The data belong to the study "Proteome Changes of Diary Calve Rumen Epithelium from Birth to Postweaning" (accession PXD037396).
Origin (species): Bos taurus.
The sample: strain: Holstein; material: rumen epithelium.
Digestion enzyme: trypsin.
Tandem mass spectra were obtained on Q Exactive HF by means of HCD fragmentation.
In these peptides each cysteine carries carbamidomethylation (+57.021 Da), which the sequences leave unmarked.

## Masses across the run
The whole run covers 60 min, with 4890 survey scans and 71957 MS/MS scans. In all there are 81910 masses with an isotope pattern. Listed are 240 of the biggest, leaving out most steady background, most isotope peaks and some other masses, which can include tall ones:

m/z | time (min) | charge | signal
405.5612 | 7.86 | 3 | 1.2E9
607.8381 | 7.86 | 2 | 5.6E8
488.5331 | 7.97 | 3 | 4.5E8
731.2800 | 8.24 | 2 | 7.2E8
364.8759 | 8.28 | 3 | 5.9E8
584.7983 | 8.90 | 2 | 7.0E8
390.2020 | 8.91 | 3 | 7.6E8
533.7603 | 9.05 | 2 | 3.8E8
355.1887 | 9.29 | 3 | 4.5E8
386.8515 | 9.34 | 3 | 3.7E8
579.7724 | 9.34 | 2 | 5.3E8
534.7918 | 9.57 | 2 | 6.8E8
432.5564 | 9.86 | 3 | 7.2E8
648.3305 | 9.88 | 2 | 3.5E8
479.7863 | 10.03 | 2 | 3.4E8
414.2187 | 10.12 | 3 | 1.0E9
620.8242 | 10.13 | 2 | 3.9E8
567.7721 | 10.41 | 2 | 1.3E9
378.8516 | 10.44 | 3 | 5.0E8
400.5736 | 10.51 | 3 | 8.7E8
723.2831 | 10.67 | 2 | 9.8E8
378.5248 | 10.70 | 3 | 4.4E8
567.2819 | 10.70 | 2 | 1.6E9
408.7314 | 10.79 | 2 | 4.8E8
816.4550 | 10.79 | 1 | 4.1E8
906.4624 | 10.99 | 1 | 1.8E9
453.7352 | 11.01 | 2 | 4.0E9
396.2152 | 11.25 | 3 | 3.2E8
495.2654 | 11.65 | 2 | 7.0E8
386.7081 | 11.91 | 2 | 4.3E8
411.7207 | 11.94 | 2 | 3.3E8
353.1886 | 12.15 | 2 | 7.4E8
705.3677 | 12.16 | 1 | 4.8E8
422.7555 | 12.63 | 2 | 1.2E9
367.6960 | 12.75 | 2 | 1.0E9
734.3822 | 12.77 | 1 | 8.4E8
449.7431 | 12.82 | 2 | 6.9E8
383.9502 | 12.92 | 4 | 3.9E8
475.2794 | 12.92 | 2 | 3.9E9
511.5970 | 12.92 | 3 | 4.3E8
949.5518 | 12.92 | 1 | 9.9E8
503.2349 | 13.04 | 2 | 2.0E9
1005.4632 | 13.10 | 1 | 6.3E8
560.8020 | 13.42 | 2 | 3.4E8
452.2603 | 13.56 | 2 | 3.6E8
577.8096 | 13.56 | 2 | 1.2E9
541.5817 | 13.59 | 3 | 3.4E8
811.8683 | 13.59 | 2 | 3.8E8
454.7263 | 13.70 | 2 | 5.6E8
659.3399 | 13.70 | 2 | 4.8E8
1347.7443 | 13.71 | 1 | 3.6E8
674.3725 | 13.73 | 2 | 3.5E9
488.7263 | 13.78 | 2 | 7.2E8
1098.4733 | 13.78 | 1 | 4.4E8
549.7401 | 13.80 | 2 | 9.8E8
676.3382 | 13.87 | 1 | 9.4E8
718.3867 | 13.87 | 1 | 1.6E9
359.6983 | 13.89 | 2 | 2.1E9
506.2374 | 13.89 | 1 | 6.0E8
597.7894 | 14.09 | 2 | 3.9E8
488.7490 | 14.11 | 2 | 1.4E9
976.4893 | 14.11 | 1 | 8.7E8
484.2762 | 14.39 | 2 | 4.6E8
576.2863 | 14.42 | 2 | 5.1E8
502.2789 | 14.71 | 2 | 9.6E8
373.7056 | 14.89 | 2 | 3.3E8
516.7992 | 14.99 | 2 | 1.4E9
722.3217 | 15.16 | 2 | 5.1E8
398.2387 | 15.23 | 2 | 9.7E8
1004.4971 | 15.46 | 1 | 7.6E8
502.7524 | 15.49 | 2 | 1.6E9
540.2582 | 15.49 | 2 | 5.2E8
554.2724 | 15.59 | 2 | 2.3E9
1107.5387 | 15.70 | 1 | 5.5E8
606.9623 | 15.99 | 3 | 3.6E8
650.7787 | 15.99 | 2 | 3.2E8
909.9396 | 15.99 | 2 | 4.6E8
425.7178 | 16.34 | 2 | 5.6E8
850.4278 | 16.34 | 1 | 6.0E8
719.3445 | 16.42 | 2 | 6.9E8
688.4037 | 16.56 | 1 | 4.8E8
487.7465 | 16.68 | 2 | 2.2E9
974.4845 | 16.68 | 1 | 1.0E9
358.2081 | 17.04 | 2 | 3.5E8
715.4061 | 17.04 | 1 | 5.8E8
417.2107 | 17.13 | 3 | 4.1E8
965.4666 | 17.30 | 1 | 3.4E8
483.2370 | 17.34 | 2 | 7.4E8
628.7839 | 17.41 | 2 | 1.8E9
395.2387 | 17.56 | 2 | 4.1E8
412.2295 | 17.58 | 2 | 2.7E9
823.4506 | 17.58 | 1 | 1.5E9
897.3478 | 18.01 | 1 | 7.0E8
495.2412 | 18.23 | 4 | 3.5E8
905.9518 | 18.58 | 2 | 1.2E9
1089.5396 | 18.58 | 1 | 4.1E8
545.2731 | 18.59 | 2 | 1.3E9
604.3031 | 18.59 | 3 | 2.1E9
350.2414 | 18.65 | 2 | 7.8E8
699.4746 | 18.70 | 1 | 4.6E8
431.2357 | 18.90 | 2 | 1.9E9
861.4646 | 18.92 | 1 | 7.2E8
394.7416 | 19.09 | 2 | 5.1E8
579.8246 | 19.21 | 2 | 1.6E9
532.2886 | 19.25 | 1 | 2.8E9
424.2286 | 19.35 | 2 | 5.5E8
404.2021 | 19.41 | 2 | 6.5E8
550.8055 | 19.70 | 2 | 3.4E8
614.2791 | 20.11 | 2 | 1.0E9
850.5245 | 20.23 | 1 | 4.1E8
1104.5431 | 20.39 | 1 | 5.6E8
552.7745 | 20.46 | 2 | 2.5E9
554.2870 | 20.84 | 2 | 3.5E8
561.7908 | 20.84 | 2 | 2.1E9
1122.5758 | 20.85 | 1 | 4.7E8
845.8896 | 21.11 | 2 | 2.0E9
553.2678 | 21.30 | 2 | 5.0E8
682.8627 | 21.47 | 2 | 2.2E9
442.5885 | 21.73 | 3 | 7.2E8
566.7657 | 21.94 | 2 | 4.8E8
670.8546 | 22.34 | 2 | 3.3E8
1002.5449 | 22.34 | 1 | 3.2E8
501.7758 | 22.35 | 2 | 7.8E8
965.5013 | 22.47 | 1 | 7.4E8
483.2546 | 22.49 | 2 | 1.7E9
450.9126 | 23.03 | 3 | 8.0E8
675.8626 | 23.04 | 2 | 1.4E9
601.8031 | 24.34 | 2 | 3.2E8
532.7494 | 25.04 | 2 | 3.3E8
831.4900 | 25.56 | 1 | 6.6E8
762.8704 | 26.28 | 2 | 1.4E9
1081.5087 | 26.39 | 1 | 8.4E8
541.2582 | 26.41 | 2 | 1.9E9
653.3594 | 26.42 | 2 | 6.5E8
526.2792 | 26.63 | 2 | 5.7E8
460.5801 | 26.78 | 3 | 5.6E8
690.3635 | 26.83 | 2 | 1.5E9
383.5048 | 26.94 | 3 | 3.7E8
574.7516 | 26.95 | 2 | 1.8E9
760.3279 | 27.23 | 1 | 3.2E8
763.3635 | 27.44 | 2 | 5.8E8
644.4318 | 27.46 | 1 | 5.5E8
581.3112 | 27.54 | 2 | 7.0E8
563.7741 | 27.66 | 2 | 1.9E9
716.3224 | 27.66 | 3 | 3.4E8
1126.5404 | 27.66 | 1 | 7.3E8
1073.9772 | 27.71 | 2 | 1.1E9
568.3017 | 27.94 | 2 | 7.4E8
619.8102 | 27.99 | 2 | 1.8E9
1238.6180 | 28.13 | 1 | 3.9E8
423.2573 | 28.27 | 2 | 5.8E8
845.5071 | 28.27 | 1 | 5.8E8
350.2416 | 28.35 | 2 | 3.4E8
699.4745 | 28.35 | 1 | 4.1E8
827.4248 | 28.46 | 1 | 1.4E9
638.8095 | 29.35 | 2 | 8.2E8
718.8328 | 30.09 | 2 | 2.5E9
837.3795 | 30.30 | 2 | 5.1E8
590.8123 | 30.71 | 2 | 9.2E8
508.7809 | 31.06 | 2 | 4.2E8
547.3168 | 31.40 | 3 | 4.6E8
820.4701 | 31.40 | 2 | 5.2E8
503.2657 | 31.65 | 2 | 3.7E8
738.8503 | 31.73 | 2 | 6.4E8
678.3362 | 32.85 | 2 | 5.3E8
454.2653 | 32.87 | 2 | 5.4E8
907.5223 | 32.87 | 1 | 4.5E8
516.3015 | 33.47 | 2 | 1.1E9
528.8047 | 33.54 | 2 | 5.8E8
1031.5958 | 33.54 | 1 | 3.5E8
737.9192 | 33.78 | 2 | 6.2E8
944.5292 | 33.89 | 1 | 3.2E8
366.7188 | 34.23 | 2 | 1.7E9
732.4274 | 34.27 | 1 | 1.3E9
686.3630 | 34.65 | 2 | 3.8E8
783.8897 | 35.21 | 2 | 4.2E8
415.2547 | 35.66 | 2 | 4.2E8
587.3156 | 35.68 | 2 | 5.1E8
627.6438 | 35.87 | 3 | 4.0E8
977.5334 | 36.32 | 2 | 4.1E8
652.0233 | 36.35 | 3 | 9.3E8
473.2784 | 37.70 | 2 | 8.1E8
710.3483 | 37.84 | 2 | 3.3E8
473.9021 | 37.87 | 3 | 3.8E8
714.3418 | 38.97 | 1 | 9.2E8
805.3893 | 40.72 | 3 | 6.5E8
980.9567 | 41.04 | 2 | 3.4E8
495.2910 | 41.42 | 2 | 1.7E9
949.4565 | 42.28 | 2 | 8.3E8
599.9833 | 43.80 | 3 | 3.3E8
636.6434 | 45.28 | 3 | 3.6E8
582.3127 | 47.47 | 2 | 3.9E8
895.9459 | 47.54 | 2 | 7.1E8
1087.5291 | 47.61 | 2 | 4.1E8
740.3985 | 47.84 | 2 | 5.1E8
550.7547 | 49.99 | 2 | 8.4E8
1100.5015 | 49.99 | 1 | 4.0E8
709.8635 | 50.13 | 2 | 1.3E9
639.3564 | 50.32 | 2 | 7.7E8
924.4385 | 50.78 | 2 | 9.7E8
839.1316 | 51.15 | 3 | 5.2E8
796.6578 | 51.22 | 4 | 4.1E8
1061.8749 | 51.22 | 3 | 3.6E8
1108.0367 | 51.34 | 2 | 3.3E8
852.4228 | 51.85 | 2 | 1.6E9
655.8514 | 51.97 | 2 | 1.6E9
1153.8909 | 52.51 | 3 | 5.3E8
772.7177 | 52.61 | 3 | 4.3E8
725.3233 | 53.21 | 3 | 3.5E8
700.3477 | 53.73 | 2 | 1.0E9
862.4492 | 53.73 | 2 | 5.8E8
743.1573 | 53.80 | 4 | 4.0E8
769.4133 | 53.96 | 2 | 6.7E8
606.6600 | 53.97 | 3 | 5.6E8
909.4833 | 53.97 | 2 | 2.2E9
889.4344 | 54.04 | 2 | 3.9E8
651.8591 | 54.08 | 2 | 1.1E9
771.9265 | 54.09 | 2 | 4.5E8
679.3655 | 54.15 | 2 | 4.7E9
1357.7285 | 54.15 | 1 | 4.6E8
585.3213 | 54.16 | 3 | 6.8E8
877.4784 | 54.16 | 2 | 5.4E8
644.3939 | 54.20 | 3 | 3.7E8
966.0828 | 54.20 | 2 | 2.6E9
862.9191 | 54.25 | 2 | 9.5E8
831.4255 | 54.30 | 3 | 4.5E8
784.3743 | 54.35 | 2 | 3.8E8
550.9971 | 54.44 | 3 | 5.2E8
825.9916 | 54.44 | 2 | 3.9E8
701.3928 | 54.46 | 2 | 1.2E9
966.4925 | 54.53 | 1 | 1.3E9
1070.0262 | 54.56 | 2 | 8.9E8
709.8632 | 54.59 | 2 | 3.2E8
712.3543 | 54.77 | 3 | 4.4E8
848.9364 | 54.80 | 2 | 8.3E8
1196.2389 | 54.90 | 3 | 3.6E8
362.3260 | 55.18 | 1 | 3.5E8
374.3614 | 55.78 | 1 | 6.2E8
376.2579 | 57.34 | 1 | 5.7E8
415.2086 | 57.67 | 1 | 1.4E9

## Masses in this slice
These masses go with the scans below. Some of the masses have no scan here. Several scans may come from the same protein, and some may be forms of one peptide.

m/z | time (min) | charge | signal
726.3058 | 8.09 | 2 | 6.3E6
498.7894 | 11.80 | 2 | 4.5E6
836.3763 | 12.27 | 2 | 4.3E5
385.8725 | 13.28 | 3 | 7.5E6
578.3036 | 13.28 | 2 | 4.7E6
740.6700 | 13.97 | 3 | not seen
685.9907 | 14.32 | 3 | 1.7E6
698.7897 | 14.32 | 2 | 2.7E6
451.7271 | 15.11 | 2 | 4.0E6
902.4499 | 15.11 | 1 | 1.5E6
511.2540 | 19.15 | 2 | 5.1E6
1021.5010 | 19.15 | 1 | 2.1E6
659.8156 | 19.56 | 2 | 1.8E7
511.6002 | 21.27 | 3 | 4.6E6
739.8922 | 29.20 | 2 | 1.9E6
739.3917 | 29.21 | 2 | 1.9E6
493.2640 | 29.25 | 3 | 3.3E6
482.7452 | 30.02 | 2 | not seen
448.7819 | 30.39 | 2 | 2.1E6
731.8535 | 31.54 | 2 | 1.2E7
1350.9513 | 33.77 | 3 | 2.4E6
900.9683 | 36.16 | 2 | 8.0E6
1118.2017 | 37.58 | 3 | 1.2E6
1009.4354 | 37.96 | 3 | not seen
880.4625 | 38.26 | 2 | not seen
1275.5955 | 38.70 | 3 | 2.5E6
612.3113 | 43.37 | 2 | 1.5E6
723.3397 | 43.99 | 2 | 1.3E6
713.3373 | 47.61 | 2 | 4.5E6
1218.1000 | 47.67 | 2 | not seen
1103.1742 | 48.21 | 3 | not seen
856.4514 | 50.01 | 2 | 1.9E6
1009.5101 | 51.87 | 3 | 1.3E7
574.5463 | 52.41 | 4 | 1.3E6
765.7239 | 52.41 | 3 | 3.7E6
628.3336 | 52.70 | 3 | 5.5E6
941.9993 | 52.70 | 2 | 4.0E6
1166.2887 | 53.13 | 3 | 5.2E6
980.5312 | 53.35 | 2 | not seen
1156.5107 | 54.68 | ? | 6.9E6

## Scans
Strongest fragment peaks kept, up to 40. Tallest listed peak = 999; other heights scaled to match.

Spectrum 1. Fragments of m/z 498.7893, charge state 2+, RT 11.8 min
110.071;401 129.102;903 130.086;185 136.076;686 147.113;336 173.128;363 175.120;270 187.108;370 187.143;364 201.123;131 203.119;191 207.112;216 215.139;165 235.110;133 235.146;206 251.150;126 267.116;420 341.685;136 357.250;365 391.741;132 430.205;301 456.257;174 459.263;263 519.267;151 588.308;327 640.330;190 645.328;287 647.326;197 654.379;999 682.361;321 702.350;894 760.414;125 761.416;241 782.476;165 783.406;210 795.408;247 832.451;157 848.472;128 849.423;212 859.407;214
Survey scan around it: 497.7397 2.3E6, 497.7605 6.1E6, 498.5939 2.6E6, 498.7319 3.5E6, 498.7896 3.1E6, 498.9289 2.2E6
Sequence: DVKPAEPLK - 0.99
Protein: Ankyrin 3 (ANK3, A0AAA9TB66)
What each peak is:
- 129.102: y1-H2O
- 130.086: y1-NH3
- 147.113: y1
- 187.108: a2
- 357.250: y3
- 391.741: y7^2+
- 640.330: b6
- 654.379: y6
- 782.476: y7
- 832.451: b8-H2O

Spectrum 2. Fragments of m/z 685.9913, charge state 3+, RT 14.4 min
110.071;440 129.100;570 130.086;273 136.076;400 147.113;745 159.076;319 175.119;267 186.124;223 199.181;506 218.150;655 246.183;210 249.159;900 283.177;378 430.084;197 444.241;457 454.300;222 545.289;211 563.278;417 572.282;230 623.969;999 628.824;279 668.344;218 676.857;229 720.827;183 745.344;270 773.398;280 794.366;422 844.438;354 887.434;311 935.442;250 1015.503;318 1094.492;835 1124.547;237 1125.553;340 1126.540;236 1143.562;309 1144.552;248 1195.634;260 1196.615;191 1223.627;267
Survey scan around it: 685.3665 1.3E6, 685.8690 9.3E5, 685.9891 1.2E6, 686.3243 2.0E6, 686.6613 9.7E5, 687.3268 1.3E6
Sequence: GEPGKFEAN[Deamidated]GSHAEVTPEAK - 0.98
Protein: Ankyrin 3 (ANK3, A0AAA9TB66)
What each peak is:
- 110.071: immonium H
- 129.100: y1-H2O
- 130.086: y1-NH3
- 147.113: y1
- 159.076: a2
- 218.150: y2
- 283.177: PGK internal
- 444.241: y4
- 545.289: y5
- 563.278: y11^2+
- 623.969: y18^3+
- 720.827: y14^2+
- 745.344: b7
- 773.398: y7
- 794.366: y15^2+
- 844.438: y8
- 935.442: y18^2+
- 1125.553: y11

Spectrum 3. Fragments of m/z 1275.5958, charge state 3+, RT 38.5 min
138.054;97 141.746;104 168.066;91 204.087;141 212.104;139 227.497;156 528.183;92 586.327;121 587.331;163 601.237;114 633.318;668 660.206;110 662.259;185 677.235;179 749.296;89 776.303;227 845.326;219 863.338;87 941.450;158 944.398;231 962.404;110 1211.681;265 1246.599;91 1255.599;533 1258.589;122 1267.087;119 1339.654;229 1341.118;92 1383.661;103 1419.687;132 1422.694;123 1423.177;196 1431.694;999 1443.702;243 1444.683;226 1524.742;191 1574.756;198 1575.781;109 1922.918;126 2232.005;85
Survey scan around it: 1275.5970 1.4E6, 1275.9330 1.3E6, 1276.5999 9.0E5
Sequence: NPSSCMVSVPSPAPPEQHPIHMPASPSELEPNSTSK via the M+1 peak - 0.90
Protein: Zinc finger protein 185 with LIM domain (ZNF185, A0A3Q1MPD6)
What each peak is:
- 212.104: b2
- 528.183: b5-H2O
- 633.318: y6
- 660.206: b6-NH3
- 662.259: PSSCMV internal
- 677.235: b6
- 776.303: b7
- 845.326: b8-H2O
- 863.338: b8
- 944.398: b9-H2O
- 962.404: b9
- 1246.599: y23-H2O^2+
- 1255.599: y23^2+
- 1258.589: y12-NH3
- 1339.654: y25^2+
- 1422.694: y27-H2O^2+
- 1423.177: y27-NH3^2+
- 1431.694: y27^2+
- 1443.702: y14
- 1524.742: y29^2+
- 1574.756: y15
- 2232.005: b21-H2O

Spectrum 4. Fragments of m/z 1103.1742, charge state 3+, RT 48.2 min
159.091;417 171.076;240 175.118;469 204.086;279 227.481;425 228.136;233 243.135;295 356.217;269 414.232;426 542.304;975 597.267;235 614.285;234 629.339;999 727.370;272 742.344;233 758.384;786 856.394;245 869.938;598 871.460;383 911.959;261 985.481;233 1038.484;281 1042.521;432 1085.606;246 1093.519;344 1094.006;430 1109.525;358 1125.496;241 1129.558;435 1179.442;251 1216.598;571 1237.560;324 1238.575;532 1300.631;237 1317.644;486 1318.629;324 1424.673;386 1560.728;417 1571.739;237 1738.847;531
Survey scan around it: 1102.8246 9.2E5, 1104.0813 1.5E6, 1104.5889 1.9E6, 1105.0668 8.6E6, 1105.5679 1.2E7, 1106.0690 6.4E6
Sequence: VQQEELEMSSITGWQNETSSGNLESPAQAR via the M+1 peak - 0.80; alternatively VQQEELEMSSITGWQ[Deamidated]NETSSGNLESPAQAR - 0.10
Deamidation and a 13C precursor both add about 1 Da.
Protein: Ankyrin 3 (ANK3, A0AAA9TB66)
What each peak is (first sequence):
- 159.091: immonium W
- 175.118: y1
- 228.136: b2
- 243.135: EL internal
- 542.304: y5
- 614.285: b5
- 629.339: y6
- 727.370: b6
- 758.384: y7
- 856.394: b7
- 871.460: y8
- 1042.521: y10
- 1129.558: y11
- 1216.598: y12
- 1300.631: y13-NH3
- 1317.644: y13
- 1560.728: y15

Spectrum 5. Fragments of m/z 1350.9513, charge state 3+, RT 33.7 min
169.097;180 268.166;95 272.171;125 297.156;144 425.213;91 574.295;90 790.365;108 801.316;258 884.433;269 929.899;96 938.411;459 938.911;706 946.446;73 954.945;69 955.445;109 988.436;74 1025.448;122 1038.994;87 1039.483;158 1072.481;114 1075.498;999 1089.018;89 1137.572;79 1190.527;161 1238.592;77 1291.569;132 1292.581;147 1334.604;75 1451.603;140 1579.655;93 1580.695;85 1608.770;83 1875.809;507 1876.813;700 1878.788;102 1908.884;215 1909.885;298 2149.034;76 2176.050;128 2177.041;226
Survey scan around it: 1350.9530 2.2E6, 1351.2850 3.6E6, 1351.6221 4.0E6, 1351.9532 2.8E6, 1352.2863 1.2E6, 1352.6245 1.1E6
Sequence: VGEAWQGRPGVLQDDQGDPAVPAQQCTDPSTSEQSSPR - 0.90
Protein: Zinc finger protein 185 with LIM domain (ZNF185, A0A3Q1MPD6)
What each peak is:
- 169.097: PA internal
- 268.166: PAV internal
- 272.171: y2
- 297.156: PAQ internal
- 425.213: PAQQ internal
- 574.295: y5
- 790.365: y7
- 884.433: b8
- 929.899: y17-NH3^2+
- 938.411: y17^2+
- 938.911: y17^2+ isotope
- 946.446: b18-NH3^2+
- 954.945: b18^2+
- 955.445: b18^2+ isotope
- 1038.994: b20^2+
- 1075.498: y10
- 1137.572: b11
- 1190.527: y11
- 1291.569: y12
- 1292.581: y12 isotope
- 1451.603: y13
- 1579.655: y14
- 1580.695: b30^2+
- 1608.770: b15
- 1875.809: y17
- 1876.813: y17 isotope
- 1908.884: b18
- 1909.885: b18 isotope
- 2176.050: b21
- 2177.041: b21 isotope

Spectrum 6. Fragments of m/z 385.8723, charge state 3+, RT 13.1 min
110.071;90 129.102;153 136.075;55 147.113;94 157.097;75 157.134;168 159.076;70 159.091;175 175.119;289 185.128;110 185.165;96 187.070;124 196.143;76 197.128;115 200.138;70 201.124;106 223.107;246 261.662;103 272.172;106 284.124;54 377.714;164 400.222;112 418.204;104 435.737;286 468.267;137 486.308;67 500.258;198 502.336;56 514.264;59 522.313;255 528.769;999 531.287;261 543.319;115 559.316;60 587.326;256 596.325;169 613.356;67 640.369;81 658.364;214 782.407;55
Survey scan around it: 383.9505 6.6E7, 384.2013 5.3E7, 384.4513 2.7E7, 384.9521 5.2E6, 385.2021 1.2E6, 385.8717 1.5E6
Sequence: VGEAWQGRPR - 0.99
Protein: Zinc finger protein 185 with LIM domain (ZNF185, A0A3Q1MPD6)
What each peak is:
- 129.102: a2
- 157.097: b2
- 159.076: GE-CO internal
- 159.091: immonium W
- 175.119: y1
- 187.070: GE internal
- 272.172: y2
- 400.222: y6^2+
- 435.737: y7^2+
- 468.267: y4-NH3
- 500.258: y8^2+
- 528.769: y9^2+
- 596.325: y5-NH3
- 613.356: y5
- 782.407: y6-NH3

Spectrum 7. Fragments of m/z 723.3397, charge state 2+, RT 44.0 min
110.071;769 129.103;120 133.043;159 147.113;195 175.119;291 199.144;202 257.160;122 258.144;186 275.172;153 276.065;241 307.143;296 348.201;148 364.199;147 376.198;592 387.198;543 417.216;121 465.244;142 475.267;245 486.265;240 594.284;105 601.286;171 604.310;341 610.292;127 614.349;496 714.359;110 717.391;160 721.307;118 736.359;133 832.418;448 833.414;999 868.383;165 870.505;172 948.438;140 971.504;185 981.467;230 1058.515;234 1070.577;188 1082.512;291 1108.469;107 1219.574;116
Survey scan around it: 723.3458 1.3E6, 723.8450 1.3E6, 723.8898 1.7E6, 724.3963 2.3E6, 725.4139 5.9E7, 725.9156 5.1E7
Sequence: [Gln->pyro-Glu]-QLICDPSYVPDR - 0.99
Protein: Rab GDP dissociation inhibitor alpha (GDI1, P21856)
What each peak is:
- 133.043: immonium C(cam)
- 175.119: y1
- 387.198: y3
- 486.265: y4
- 736.359: y6
- 833.414: y7
- 948.438: y8
- 1108.469: y9

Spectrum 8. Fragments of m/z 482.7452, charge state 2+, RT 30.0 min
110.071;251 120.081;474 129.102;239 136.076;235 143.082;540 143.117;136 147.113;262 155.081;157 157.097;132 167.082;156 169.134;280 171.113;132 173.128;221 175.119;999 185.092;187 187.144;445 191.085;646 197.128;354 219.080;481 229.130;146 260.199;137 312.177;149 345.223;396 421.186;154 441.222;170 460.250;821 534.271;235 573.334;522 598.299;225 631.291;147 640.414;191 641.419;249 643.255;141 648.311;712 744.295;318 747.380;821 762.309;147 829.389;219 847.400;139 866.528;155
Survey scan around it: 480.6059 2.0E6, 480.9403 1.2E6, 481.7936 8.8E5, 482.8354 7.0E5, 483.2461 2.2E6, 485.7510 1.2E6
Sequence: [Gln->pyro-Glu]-QLDALEHR - 0.60; alternatively PSIPEEHR - 0.05
More than one sequence is compatible with the scan.
Protein: MICAL-like protein 1 (MICALL1, E1BBG2), if the peptide is right
What each peak is (first sequence):
- 110.071: immonium H
- 175.119: y1
- 197.128: a2
- 312.177: y2
- 441.222: y3
Likely also present: SMVNLMDR [z=2] - b2 219.080, y3 421.186, y4 534.271, y5 648.311, y6 747.380

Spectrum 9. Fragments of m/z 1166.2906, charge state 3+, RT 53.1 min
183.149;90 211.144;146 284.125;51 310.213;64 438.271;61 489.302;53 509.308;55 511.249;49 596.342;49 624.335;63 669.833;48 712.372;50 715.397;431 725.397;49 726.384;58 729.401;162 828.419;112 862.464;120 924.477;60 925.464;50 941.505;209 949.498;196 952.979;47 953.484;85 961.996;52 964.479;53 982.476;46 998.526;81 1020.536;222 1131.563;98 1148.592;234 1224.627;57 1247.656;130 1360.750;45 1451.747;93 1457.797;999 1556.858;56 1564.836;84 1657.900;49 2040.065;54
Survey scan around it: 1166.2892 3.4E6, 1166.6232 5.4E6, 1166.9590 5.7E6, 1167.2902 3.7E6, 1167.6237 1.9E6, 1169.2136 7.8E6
Sequence: IKQESNQIGPEGGILSSTTVPLVQASFPEGALTK - 0.99
Protein: Ankyrin 3 (ANK3, A0AAA9TB66)
What each peak is:
- 183.149: PL-CO internal
- 211.144: PL internal
- 284.125: GPE internal
- 310.213: VPL internal
- 438.271: PLVQ internal
- 489.302: y5
- 509.308: PLVQA internal
- 596.342: PLVQAS internal
- 624.335: y12^2+
- 669.833: b13^2+
- 715.397: y7
- 726.384: b14^2+
- 729.401: y14^2+
- 828.419: b7
- 862.464: y8
- 924.477: b8-NH3
- 941.505: b8
- 949.498: y9
- 961.996: b19-H2O^2+
- 998.526: b9
- 1020.536: y10
- 1131.563: y11-NH3
- 1148.592: y11
- 1224.627: b11
- 1247.656: y12
- 1360.750: y13
- 1451.747: b14
- 1457.797: y14
- 1556.858: y15
- 1564.836: b15
- 1657.900: y16
- 2040.065: b20

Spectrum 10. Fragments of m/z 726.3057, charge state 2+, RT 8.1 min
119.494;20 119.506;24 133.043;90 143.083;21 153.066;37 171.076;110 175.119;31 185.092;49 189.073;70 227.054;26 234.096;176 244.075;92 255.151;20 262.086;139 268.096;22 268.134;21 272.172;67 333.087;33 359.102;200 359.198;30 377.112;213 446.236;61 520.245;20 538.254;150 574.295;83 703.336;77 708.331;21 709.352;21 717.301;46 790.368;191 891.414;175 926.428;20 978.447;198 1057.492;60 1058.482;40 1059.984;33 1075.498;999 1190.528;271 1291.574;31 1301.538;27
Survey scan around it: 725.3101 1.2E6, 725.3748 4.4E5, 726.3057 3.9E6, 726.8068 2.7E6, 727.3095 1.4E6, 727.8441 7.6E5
Compared with scan 5, this peptide measures about 2599.24 Da lighter. Recurring here: scan 5's y2, y5, y7, y10, y11 and y12.
Sequence: CTDPSTSEQSSPR - 0.99
Protein: Zinc finger protein 185 with LIM domain (ZNF185, A0A3Q1MPD6)
What each peak is:
- 133.043: a1
- 175.119: y1
- 185.092: PS internal
- 244.075: b2-H2O
- 262.086: b2
- 272.172: y2
- 359.102: b3-H2O
- 377.112: b3
- 446.236: y4
- 538.254: y10^2+
- 574.295: y5
- 703.336: y6
- 717.301: p-H2O^2+
- 790.368: y7
- 891.414: y8
- 978.447: y9
- 1057.492: y10-H2O
- 1058.482: y10-NH3
- 1075.498: y10
- 1190.528: y11
- 1291.574: y12

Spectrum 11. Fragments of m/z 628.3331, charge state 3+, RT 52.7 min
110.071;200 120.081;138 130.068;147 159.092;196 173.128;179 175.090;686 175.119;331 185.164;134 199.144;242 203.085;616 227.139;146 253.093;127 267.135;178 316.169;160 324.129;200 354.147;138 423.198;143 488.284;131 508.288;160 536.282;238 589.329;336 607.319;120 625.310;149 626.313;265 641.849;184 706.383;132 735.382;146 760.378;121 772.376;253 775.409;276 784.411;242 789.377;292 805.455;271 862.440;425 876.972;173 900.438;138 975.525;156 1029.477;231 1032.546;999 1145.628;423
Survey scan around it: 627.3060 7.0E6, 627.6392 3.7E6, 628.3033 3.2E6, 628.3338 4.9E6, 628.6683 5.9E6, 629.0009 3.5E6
Sequence: MAIVADHLGLSWTELAR - 0.99
Protein: Ankyrin 3 (ANK3, A0AAA9TB66)
What each peak is:
- 110.071: immonium H
- 159.092: immonium W
- 175.090: a2
- 175.119: y1
- 203.085: b2
- 253.093: DH internal
- 316.169: b3
- 324.129: ADH internal
- 423.198: VADH internal
- 488.284: y4
- 589.329: y5
- 641.849: y11^2+
- 775.409: y6
- 784.411: y14^2+
- 862.440: y7
- 975.525: y8
- 1032.546: y9
- 1145.628: y10

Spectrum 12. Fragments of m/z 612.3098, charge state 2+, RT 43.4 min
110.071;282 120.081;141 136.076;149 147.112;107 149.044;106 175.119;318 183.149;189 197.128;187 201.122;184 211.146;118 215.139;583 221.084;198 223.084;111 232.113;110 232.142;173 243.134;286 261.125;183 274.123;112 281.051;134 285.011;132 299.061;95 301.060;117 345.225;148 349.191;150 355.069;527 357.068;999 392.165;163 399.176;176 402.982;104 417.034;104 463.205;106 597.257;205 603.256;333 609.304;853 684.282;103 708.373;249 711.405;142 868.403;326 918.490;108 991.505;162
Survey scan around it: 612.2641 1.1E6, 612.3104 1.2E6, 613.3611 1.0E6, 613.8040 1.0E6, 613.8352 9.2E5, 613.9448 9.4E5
Sequence: ELICVPYMAK - 0.50; alternatively EIICVPYMAK - 0.50
The I/L forms fit the peaks equally well.
Protein: Ankyrin 3 (ANK3, A0AAA9TB66)
What each peak is (first sequence):
- 136.076: immonium Y
- 147.112: y1
- 201.122: y2-NH3
- 215.139: a2
- 243.134: b2
- 349.191: y3
- 392.165: PYM internal
- 609.304: y5
- 708.373: y6
- 868.403: y7

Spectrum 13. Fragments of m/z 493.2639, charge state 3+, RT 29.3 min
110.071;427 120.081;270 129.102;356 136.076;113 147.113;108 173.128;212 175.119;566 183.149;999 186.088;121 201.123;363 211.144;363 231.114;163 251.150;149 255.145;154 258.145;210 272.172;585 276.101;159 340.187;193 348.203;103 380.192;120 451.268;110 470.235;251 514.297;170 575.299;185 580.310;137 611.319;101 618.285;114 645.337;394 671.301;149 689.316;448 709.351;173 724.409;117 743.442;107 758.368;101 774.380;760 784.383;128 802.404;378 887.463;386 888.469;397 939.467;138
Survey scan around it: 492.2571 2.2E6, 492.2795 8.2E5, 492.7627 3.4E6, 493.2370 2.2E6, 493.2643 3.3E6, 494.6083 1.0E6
Sequence: SGLAPLHLAAQEDR - 0.99
Protein: Ankyrin 3 (ANK3, A0AAA9TB66)
What each peak is:
- 110.071: immonium H
- 175.119: y1
- 258.145: b3
- 348.203: PLH internal
- 470.235: y8^2+
- 575.299: y10^2+
- 618.285: y5
- 689.316: y6
- 802.404: y7
- 939.467: y8

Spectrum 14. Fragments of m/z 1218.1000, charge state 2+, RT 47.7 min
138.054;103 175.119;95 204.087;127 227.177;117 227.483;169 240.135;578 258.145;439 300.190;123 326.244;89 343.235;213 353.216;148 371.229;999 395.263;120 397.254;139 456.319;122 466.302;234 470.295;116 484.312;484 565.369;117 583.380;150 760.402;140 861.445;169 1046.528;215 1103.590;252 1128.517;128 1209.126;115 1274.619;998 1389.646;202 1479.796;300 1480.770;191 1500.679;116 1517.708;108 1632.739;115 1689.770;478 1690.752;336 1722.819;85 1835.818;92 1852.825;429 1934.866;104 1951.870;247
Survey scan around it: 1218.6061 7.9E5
Sequence: ASVLIVYGDQDPMGQTSFEHLK - 0.99
Protein: Putative protein-lysine deacylase ABHD14B (ABHD14B, A7YY28)
What each peak is:
- 227.177: LI internal
- 240.135: b3-H2O
- 258.145: b3
- 300.190: SVL internal
- 326.244: VLI internal
- 343.235: a4
- 353.216: b4-H2O
- 371.229: b4
- 397.254: y3
- 456.319: a5
- 466.302: b5-H2O
- 484.312: b5
- 565.369: b6-H2O
- 583.380: b6
- 760.402: y6
- 861.445: y7
- 1046.528: y9
- 1274.619: y11
- 1500.679: y13-NH3
- 1517.708: y13
- 1632.739: y14
- 1689.770: y15
- 1835.818: y16-NH3
- 1852.825: y16
- 1934.866: y17-NH3
- 1951.870: y17

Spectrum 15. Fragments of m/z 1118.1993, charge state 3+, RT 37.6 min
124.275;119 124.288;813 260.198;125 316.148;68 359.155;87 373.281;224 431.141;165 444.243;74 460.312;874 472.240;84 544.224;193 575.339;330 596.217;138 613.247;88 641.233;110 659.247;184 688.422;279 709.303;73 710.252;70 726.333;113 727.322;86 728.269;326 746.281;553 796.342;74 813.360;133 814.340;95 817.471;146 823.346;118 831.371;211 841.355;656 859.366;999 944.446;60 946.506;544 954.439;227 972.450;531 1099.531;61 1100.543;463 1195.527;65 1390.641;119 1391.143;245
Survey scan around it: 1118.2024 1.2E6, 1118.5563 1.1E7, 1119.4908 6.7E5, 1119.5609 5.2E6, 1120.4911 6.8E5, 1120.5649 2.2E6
Sequence: LSDGVVPSQGNIEHSADGPPVVTAEDTSLEDSK via the M+2 peak - 0.20; alternatively LSDGVVPSQGN[Deamidated]IEHSADGPPVVTAEDTSLEDSK via the M+1 peak - 0.15; alternatively LSDGVVPSQ[Deamidated]GNIEHSADGPPVVTAEDTSLEDSK via the M+1 peak - 0.05
Deamidation and a 13C precursor both add about 1 Da.
Protein: Ankyrin 3 (ANK3, A0AAA9TB66), if the peptide is right
What each peak is (first sequence):
- 316.148: b3
- 444.243: a5
- 472.240: b5
- 1195.527: y11
- 1390.641: y27^2+
- 1391.143: y27^2+ isotope

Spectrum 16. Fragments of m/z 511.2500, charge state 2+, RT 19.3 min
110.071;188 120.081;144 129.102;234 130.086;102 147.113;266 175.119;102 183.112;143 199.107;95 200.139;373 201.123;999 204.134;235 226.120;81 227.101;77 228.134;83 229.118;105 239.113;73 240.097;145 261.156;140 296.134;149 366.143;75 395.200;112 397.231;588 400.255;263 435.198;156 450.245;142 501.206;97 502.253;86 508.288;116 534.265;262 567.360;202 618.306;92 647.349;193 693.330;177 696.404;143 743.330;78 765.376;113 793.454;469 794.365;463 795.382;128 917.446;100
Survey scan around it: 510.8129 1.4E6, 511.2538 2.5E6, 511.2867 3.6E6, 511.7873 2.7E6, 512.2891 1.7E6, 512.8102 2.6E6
Sequence: QQFDLENK - 0.90; alternatively NLTNEGAFR - 0.10
More than one sequence is compatible with the scan.
What each peak is (first sequence):
- 120.081: immonium F
- 129.102: y1-H2O
- 130.086: y1-NH3
- 147.113: y1
- 239.113: b2-H2O
- 240.097: b2-NH3
- 261.156: y2
- 501.206: b4-H2O
- 502.253: p-H2O^2+
- 618.306: y5
- 743.330: b6-H2O
- 765.376: y6

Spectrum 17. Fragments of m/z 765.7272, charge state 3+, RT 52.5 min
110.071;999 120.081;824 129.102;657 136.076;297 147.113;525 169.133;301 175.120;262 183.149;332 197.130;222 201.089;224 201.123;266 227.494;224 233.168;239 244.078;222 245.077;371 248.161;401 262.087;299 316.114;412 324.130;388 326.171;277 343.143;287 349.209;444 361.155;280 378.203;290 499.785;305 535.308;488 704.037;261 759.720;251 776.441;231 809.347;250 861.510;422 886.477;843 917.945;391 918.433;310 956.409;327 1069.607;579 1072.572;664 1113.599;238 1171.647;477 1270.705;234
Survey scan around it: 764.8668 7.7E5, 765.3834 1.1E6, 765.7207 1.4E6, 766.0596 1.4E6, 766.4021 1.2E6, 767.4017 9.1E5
Sequence: EGHEDVAAFLLDHGASLAITTK - 0.90
Protein: Ankyrin 3 (ANK3, A0AAA9TB66)
What each peak is:
- 110.071: immonium H
- 120.081: immonium F
- 129.102: y1-H2O
- 147.113: y1
- 248.161: y2
- 324.130: b3
- 349.209: y3
- 499.785: y10^2+
- 759.720: p-H2O^3+
- 809.347: b8
- 861.510: y9
- 956.409: b9
- 1113.599: y11

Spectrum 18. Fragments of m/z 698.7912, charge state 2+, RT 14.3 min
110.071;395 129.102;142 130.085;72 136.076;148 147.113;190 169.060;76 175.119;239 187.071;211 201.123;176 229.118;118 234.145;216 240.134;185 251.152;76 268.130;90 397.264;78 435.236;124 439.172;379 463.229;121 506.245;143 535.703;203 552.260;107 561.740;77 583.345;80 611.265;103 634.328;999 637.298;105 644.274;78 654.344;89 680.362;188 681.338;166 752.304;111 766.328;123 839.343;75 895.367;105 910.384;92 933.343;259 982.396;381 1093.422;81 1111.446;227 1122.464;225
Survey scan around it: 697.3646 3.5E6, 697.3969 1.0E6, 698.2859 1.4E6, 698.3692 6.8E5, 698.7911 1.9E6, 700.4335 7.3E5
Sequence: EGVESEEMTEEK - 0.99
Protein: Ankyrin 3 (ANK3, A0AAA9TB66)
What each peak is:
- 129.102: y1-H2O
- 130.085: y1-NH3
- 147.113: y1
- 169.060: b2-H2O
- 187.071: b2
- 268.130: b3-H2O
- 506.245: y4
- 766.328: y6
- 895.367: y7
- 982.396: y8
- 1111.446: y9

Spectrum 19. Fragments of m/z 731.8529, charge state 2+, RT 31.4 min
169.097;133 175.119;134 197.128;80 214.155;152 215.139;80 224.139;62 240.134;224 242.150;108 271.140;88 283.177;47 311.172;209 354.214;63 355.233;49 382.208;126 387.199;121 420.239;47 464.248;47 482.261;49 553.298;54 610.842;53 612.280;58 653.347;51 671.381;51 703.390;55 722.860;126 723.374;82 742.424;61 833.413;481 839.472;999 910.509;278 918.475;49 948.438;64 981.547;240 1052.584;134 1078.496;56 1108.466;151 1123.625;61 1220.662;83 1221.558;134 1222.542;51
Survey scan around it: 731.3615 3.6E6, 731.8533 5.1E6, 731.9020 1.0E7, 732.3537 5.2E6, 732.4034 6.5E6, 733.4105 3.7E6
Relative to scan 7, the neutral mass is about 17.03 Da heavier. Shared peaks include scan 7's y1, y3, y7, y8 and y9.
Sequence: QLICDPSYVPDR - 0.99
Protein: Rab GDP dissociation inhibitor alpha (GDI1, P21856)
What each peak is:
- 175.119: y1
- 214.155: a2
- 224.139: b2-H2O
- 242.150: b2
- 355.233: b3
- 387.199: y3
- 612.280: b5-H2O
- 833.413: y7
- 948.438: y8
- 1108.466: y9
- 1221.558: y10

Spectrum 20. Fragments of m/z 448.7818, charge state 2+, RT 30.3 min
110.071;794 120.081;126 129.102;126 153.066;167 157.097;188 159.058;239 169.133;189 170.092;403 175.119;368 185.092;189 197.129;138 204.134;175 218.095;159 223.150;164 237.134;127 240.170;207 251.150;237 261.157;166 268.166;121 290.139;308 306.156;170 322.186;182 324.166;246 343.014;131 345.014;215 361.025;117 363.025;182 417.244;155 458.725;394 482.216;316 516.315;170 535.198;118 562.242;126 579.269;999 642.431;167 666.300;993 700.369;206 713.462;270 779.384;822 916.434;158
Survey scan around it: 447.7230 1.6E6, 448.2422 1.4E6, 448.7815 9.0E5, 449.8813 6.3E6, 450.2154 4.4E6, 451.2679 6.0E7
Sequence: LLPGDLLR - 0.90
Protein: Forkhead associated phosphopeptide binding domain 1 (FHAD1, F1MP58)
What each peak is:
- 175.119: y1
- 516.315: y4

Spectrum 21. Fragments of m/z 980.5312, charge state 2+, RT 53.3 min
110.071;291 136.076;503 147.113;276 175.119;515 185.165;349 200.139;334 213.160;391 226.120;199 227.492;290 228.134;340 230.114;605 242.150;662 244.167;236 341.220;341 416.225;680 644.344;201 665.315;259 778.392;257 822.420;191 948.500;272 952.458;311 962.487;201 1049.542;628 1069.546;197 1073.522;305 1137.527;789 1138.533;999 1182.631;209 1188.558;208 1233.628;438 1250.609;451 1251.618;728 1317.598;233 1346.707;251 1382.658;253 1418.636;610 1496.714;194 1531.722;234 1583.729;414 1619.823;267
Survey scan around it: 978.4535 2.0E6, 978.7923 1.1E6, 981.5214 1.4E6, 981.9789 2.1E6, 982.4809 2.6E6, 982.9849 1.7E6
Sequence: QVICLLGDDSSTGIGILAK - 0.90
Protein: Enhancer of mRNA-decapping protein 4 (EDC4, E1BJH1)
What each peak is:
- 147.113: y1
- 200.139: a2
- 228.134: b2
- 341.220: b3
- 1188.558: b11
- 1233.628: y13
- 1346.707: y14
- 1619.823: y16
Likely also present: LQVELDNVTGLLTQSDSK [z=2] - b2 242.150, y7 778.392, y9 948.500, y10 1049.542, b10 1069.546, b11 1182.631

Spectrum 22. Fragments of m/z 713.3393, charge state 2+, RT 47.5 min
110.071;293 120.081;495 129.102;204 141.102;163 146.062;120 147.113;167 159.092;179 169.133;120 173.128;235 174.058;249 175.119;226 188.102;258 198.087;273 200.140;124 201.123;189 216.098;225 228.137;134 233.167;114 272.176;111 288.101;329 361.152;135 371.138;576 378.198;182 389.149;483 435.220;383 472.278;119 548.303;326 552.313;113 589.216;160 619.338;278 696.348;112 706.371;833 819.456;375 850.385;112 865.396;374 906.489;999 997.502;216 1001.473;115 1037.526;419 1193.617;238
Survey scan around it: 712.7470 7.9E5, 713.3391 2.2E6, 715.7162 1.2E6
Sequence: [Acetyl]-MNTMSISALGGSSK - 0.99
Protein: Zinc finger protein 185 with LIM domain (ZNF185, A0A3Q1MPD6)
What each peak is:
- 129.102: y1-H2O
- 146.062: a1
- 147.113: y1
- 173.128: SI-CO internal
- 174.058: b1
- 188.102: NT-CO internal
- 198.087: NT-H2O internal
- 201.123: SI internal
- 216.098: NT internal
- 288.101: b2
- 361.152: a3
- 371.138: b3-H2O
- 378.198: y4
- 389.149: b3
- 435.220: y5
- 548.303: y6
- 589.216: b5-H2O
- 619.338: y7
- 706.371: y8
- 819.456: y9
- 906.489: y10
- 1037.526: y11

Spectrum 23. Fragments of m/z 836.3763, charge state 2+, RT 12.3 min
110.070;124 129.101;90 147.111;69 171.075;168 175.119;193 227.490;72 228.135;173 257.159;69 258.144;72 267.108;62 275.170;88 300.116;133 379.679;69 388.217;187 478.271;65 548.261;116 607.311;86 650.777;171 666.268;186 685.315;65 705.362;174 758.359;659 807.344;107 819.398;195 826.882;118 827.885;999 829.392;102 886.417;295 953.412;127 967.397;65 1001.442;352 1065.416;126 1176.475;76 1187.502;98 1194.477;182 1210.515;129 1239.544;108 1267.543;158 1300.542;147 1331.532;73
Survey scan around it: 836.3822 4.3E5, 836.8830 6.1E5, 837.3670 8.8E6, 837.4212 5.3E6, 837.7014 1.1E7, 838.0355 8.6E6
Sequence: LNLHEEEGSN[Deamidated]GSEQK - 0.95
Protein: Ankyrin 3 (ANK3, A0AAA9TB66)
What each peak is:
- 110.070: immonium H
- 129.101: y1-H2O
- 147.111: y1
- 228.135: b2
- 257.159: y2-H2O
- 258.144: y2-NH3
- 275.170: y2
- 478.271: b4
- 548.261: y5
- 607.311: b5
- 666.268: y12^2+
- 807.344: y8
- 1065.416: y10
- 1176.475: y11-H2O
- 1194.477: y11
- 1331.532: y12

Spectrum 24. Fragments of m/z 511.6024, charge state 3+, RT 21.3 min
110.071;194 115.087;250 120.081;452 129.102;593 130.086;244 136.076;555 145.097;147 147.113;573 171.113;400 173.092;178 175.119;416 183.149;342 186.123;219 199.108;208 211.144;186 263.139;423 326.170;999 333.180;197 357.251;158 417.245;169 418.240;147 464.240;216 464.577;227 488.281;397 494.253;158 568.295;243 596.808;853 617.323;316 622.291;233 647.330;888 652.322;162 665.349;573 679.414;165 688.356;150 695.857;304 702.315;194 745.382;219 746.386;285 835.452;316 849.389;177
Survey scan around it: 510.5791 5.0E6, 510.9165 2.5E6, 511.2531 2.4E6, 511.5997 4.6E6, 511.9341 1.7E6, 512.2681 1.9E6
Sequence: AAPTGPPRPFSSGYK - 0.90
Protein: Zinc finger protein 185 with LIM domain (ZNF185, A0A3Q1MPD6)
What each peak is:
- 115.087: a2
- 120.081: immonium F
- 129.102: y1-H2O
- 130.086: y1-NH3
- 136.076: immonium Y
- 147.113: y1
- 464.240: y13^3+
- 464.577: y13^3+ isotope
- 568.295: y10^2+
- 596.808: y11^2+
- 647.330: y12^2+
- 695.857: y13^2+

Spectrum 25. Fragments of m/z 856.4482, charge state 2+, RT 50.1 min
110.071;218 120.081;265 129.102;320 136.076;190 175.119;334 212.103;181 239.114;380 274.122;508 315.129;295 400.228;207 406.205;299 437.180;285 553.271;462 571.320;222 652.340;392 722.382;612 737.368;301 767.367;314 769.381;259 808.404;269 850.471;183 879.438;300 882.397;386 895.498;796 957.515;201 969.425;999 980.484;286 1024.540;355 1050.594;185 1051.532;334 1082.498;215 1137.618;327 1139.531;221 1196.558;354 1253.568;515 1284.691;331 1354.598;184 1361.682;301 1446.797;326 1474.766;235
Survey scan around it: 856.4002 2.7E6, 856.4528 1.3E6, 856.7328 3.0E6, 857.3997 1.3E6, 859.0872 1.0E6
Sequence: GEQLFLEPELGVPQR - 0.99
Protein: Sphingomyelin phosphodiesterase 4 (SMPD4, F1MBU2)
What each peak is:
- 120.081: immonium F
- 175.119: y1
- 315.129: b3
- 400.228: y3
- 895.498: y8
- 1024.540: y9
- 1137.618: y10
- 1284.691: y11

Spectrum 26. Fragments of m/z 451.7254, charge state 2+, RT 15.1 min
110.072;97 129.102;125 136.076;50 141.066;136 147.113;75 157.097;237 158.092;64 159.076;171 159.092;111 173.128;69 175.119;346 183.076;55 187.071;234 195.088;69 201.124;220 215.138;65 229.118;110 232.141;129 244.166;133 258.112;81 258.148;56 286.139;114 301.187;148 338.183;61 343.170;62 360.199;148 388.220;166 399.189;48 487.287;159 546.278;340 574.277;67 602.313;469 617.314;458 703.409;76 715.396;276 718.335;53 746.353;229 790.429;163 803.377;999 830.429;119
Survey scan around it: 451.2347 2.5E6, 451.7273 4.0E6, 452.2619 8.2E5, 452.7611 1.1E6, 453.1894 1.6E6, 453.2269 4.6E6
Against scan 6, the neutral mass is about 253.16 Da lighter. The peaks in common include scan 6's b2 and y1. Shifted by that mass: that scan's y5 to 360.199 (y3 here).
Sequence: VGEAWQGR - 0.99
Protein: Zinc finger protein 185 with LIM domain (ZNF185, A0A3Q1MPD6)
What each peak is:
- 129.102: a2
- 157.097: b2
- 158.092: y1-NH3
- 159.076: GE-CO internal
- 159.092: immonium W
- 175.119: y1
- 187.071: GE internal
- 232.141: y2
- 258.148: a3
- 286.139: b3
- 343.170: y3-NH3
- 360.199: y3
- 546.278: y4
- 617.314: y5
- 746.353: y6
- 803.377: y7

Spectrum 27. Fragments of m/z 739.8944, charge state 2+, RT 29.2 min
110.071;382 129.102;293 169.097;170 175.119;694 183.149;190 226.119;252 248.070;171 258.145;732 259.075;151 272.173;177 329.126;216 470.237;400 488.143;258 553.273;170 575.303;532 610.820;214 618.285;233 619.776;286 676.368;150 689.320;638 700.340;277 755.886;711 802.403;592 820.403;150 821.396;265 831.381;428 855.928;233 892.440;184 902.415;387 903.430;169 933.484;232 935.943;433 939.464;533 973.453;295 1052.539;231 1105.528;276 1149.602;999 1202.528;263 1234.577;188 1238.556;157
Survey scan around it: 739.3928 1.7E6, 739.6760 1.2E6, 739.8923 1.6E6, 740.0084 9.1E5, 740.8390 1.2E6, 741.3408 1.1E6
Sequence: SGLAPLHLAAQEDR via the M+1 peak - 0.99
Protein: Ankyrin 3 (ANK3, A0AAA9TB66)
What each peak is:
- 110.071: immonium H
- 169.097: AP internal
- 175.119: y1
- 258.145: b3
- 470.237: y8^2+
- 575.303: y10^2+
- 610.820: y11^2+
- 618.285: y5
- 676.368: b7
- 689.320: y6
- 802.403: y7
- 939.464: y8
- 1052.539: y9
- 1149.602: y10

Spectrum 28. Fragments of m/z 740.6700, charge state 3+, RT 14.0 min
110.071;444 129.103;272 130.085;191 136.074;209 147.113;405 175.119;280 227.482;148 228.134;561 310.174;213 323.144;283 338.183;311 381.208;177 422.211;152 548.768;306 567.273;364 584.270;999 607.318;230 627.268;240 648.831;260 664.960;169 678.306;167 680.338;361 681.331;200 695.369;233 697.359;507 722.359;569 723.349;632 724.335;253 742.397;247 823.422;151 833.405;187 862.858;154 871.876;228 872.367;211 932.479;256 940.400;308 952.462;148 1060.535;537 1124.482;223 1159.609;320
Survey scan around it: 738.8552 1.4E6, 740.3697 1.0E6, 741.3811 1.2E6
Relative to scan 23, the neutral mass is about 548.25 Da heavier. Recurring here: scan 23's b2, b5 and y1. Moved by the same mass, divided by the ion's charge: that scan's y2 to 823.422 (y7 here), y12^2+ to 940.400 (y17^2+ here).
Sequence: LNLHEEEGSN[Deamidated]GSEQKGEAYK - 0.95
Protein: Ankyrin 3 (ANK3, A0AAA9TB66)
What each peak is:
- 110.071: immonium H
- 129.103: y1-H2O
- 130.085: y1-NH3
- 136.074: immonium Y
- 147.113: y1
- 228.134: b2
- 310.174: y2
- 381.208: y3
- 548.768: y10^2+
- 567.273: y5
- 607.318: b5
- 627.268: y17^3+
- 664.960: y18^3+
- 678.306: y13^2+
- 695.369: y6
- 823.422: y7
- 862.858: y16-H2O^2+
- 871.876: y16^2+
- 940.400: y17^2+
- 952.462: y8
- 1124.482: b10

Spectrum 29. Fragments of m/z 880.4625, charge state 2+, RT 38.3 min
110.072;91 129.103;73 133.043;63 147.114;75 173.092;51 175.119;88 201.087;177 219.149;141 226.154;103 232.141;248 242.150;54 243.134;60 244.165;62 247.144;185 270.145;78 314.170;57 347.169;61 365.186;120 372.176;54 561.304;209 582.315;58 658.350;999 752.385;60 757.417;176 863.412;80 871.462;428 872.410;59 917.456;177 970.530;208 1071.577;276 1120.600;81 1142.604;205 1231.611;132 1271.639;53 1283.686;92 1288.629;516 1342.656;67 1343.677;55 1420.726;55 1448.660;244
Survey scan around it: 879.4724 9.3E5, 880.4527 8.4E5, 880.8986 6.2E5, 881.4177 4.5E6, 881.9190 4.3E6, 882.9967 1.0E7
Sequence: FVIEEPKPCVPVSMK - 0.99
Protein: Ankyrin 3 (ANK3, A0AAA9TB66)
What each peak is:
- 129.103: y1-H2O
- 133.043: immonium C(cam)
- 147.114: y1
- 219.149: a2
- 247.144: b2
- 347.169: y3-H2O
- 365.186: y3
- 372.176: IEE internal
- 561.304: y5
- 871.462: p-H2O^2+
- 917.456: y8
- 1142.604: y10
- 1271.639: y11
Likely also present: EALCGCTVNVPTLDGR [z=2] - y1 175.119, b2 201.087, y2 232.141, b3 314.170, y6 658.350, y7 757.417, y9 970.530, y10 1071.577, y11 1231.611, y12 1288.629, y13 1448.660

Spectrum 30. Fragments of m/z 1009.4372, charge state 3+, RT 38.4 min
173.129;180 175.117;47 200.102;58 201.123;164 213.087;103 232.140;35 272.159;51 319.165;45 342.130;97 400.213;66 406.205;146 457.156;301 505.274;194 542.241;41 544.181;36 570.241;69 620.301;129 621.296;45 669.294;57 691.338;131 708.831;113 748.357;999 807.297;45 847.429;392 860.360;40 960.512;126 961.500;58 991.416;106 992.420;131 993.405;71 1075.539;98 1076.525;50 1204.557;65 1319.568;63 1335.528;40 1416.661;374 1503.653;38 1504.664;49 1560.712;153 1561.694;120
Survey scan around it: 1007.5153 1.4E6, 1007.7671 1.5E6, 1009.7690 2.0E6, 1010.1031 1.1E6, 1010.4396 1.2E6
Sequence: SIAQSSDGNMGSEAMGSPDEDLVGADVSSGR - 0.99
Protein: Zinc finger protein 185 with LIM domain (ZNF185, A0A3Q1MPD6)
What each peak is:
- 173.129: a2
- 175.117: y1
- 200.102: AQ internal
- 201.123: b2
- 213.087: PD internal
- 232.140: y2
- 272.159: b3
- 342.130: PDE internal
- 400.213: b4
- 406.205: y4
- 457.156: PDED internal
- 505.274: y5
- 570.241: PDEDL internal
- 620.301: y6
- 691.338: y7
- 708.831: y14^2+
- 748.357: y8
- 847.429: y9
- 860.360: b9
- 960.512: y10
- 991.416: b10
- 992.420: b10 isotope
- 1075.539: y11
- 1335.528: b14
- 1416.661: y14
- 1560.712: y16

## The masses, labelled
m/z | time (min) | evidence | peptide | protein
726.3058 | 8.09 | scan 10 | CTDPSTSEQSSPR | ZNF185
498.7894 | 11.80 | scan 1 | DVKPAEPLK | ANK3
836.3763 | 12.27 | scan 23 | LNLHEEEGSN[Deamidated]GSEQK | ANK3
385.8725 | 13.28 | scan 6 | VGEAWQGRPR | ZNF185
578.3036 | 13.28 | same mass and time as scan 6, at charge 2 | VGEAWQGRPR | ZNF185
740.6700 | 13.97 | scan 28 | LNLHEEEGSN[Deamidated]GSEQKGEAYK | ANK3
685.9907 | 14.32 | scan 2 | GEPGKFEAN[Deamidated]GSHAEVTPEAK | ANK3
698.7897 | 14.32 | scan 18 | EGVESEEMTEEK | ANK3
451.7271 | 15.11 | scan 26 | VGEAWQGR | ZNF185
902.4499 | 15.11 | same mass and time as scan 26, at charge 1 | VGEAWQGR | ZNF185
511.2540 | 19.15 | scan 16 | QQFDLENK | -
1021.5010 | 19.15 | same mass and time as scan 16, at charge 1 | QQFDLENK | -
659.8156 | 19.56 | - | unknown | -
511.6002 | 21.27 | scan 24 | AAPTGPPRPFSSGYK | ZNF185
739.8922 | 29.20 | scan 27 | SGLAPLHLAAQEDR via the M+1 peak | ANK3
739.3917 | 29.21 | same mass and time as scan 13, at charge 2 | SGLAPLHLAAQEDR | ANK3
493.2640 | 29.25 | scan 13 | SGLAPLHLAAQEDR | ANK3
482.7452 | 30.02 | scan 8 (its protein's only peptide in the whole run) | [Gln->pyro-Glu]-QLDALEHR (uncertain) | MICALL1, if the peptide is right (rests on one peptide)
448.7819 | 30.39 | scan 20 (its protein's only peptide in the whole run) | LLPGDLLR | FHAD1 (rests on one peptide)
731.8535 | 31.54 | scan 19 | QLICDPSYVPDR | GDI1
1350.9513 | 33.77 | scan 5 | VGEAWQGRPGVLQDDQGDPAVPAQQCTDPSTSEQSSPR | ZNF185
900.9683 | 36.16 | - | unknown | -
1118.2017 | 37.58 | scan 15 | LSDGVVPSQGNIEHSADGPPVVTAEDTSLEDSK via the M+2 peak (only a guess) | ANK3, if the peptide is right
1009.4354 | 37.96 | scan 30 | SIAQSSDGNMGSEAMGSPDEDLVGADVSSGR | ZNF185
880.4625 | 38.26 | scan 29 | FVIEEPKPCVPVSMK | ANK3
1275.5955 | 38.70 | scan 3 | NPSSCMVSVPSPAPPEQHPIHMPASPSELEPNSTSK via the M+1 peak | ZNF185
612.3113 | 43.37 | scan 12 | ELICVPYMAK (I or L uncertain) | ANK3
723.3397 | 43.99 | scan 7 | [Gln->pyro-Glu]-QLICDPSYVPDR | GDI1
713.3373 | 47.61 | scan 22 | [Acetyl]-MNTMSISALGGSSK | ZNF185
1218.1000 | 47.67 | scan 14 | ASVLIVYGDQDPMGQTSFEHLK | ABHD14B
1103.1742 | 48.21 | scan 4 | VQQEELEMSSITGWQNETSSGNLESPAQAR via the M+1 peak (uncertain) | ANK3
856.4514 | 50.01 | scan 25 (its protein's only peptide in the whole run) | GEQLFLEPELGVPQR | SMPD4 (rests on one peptide)
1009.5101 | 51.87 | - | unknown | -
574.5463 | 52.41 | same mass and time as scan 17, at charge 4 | EGHEDVAAFLLDHGASLAITTK | ANK3
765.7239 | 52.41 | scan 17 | EGHEDVAAFLLDHGASLAITTK | ANK3
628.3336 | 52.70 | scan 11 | MAIVADHLGLSWTELAR | ANK3
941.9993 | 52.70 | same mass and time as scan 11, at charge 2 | MAIVADHLGLSWTELAR | ANK3
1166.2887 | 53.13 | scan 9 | IKQESNQIGPEGGILSSTTVPLVQASFPEGALTK | ANK3
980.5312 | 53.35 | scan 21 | QVICLLGDDSSTGIGILAK | EDC4
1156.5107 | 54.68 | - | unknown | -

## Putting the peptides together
- Scans 1, 2, 4, 9, 11, 12, 13, 17, 18, 23, 27, 28 and 29: 12 peptides of Ankyrin 3 (ANK3, A0AAA9TB66). These scans cover residues 542-563, 696-709, 1140-1173, 1304-1313, 1481-1497, 1704-1712, 1751-1762, 1770-1799, 1826-1845, 1896-1910 and 1924-1943 of its 1959 residues. Scan 15 may belong here too.
- Scans 3, 5, 6, 10, 22, 24, 26 and 30: 8 peptides of Zinc finger protein 185 with LIM domain (ZNF185, A0A3Q1MPD6). These scans cover residues 1-14, 125-139, 309-339, 417-426, 442-454, 482-519 and 536-571 of its 687 residues.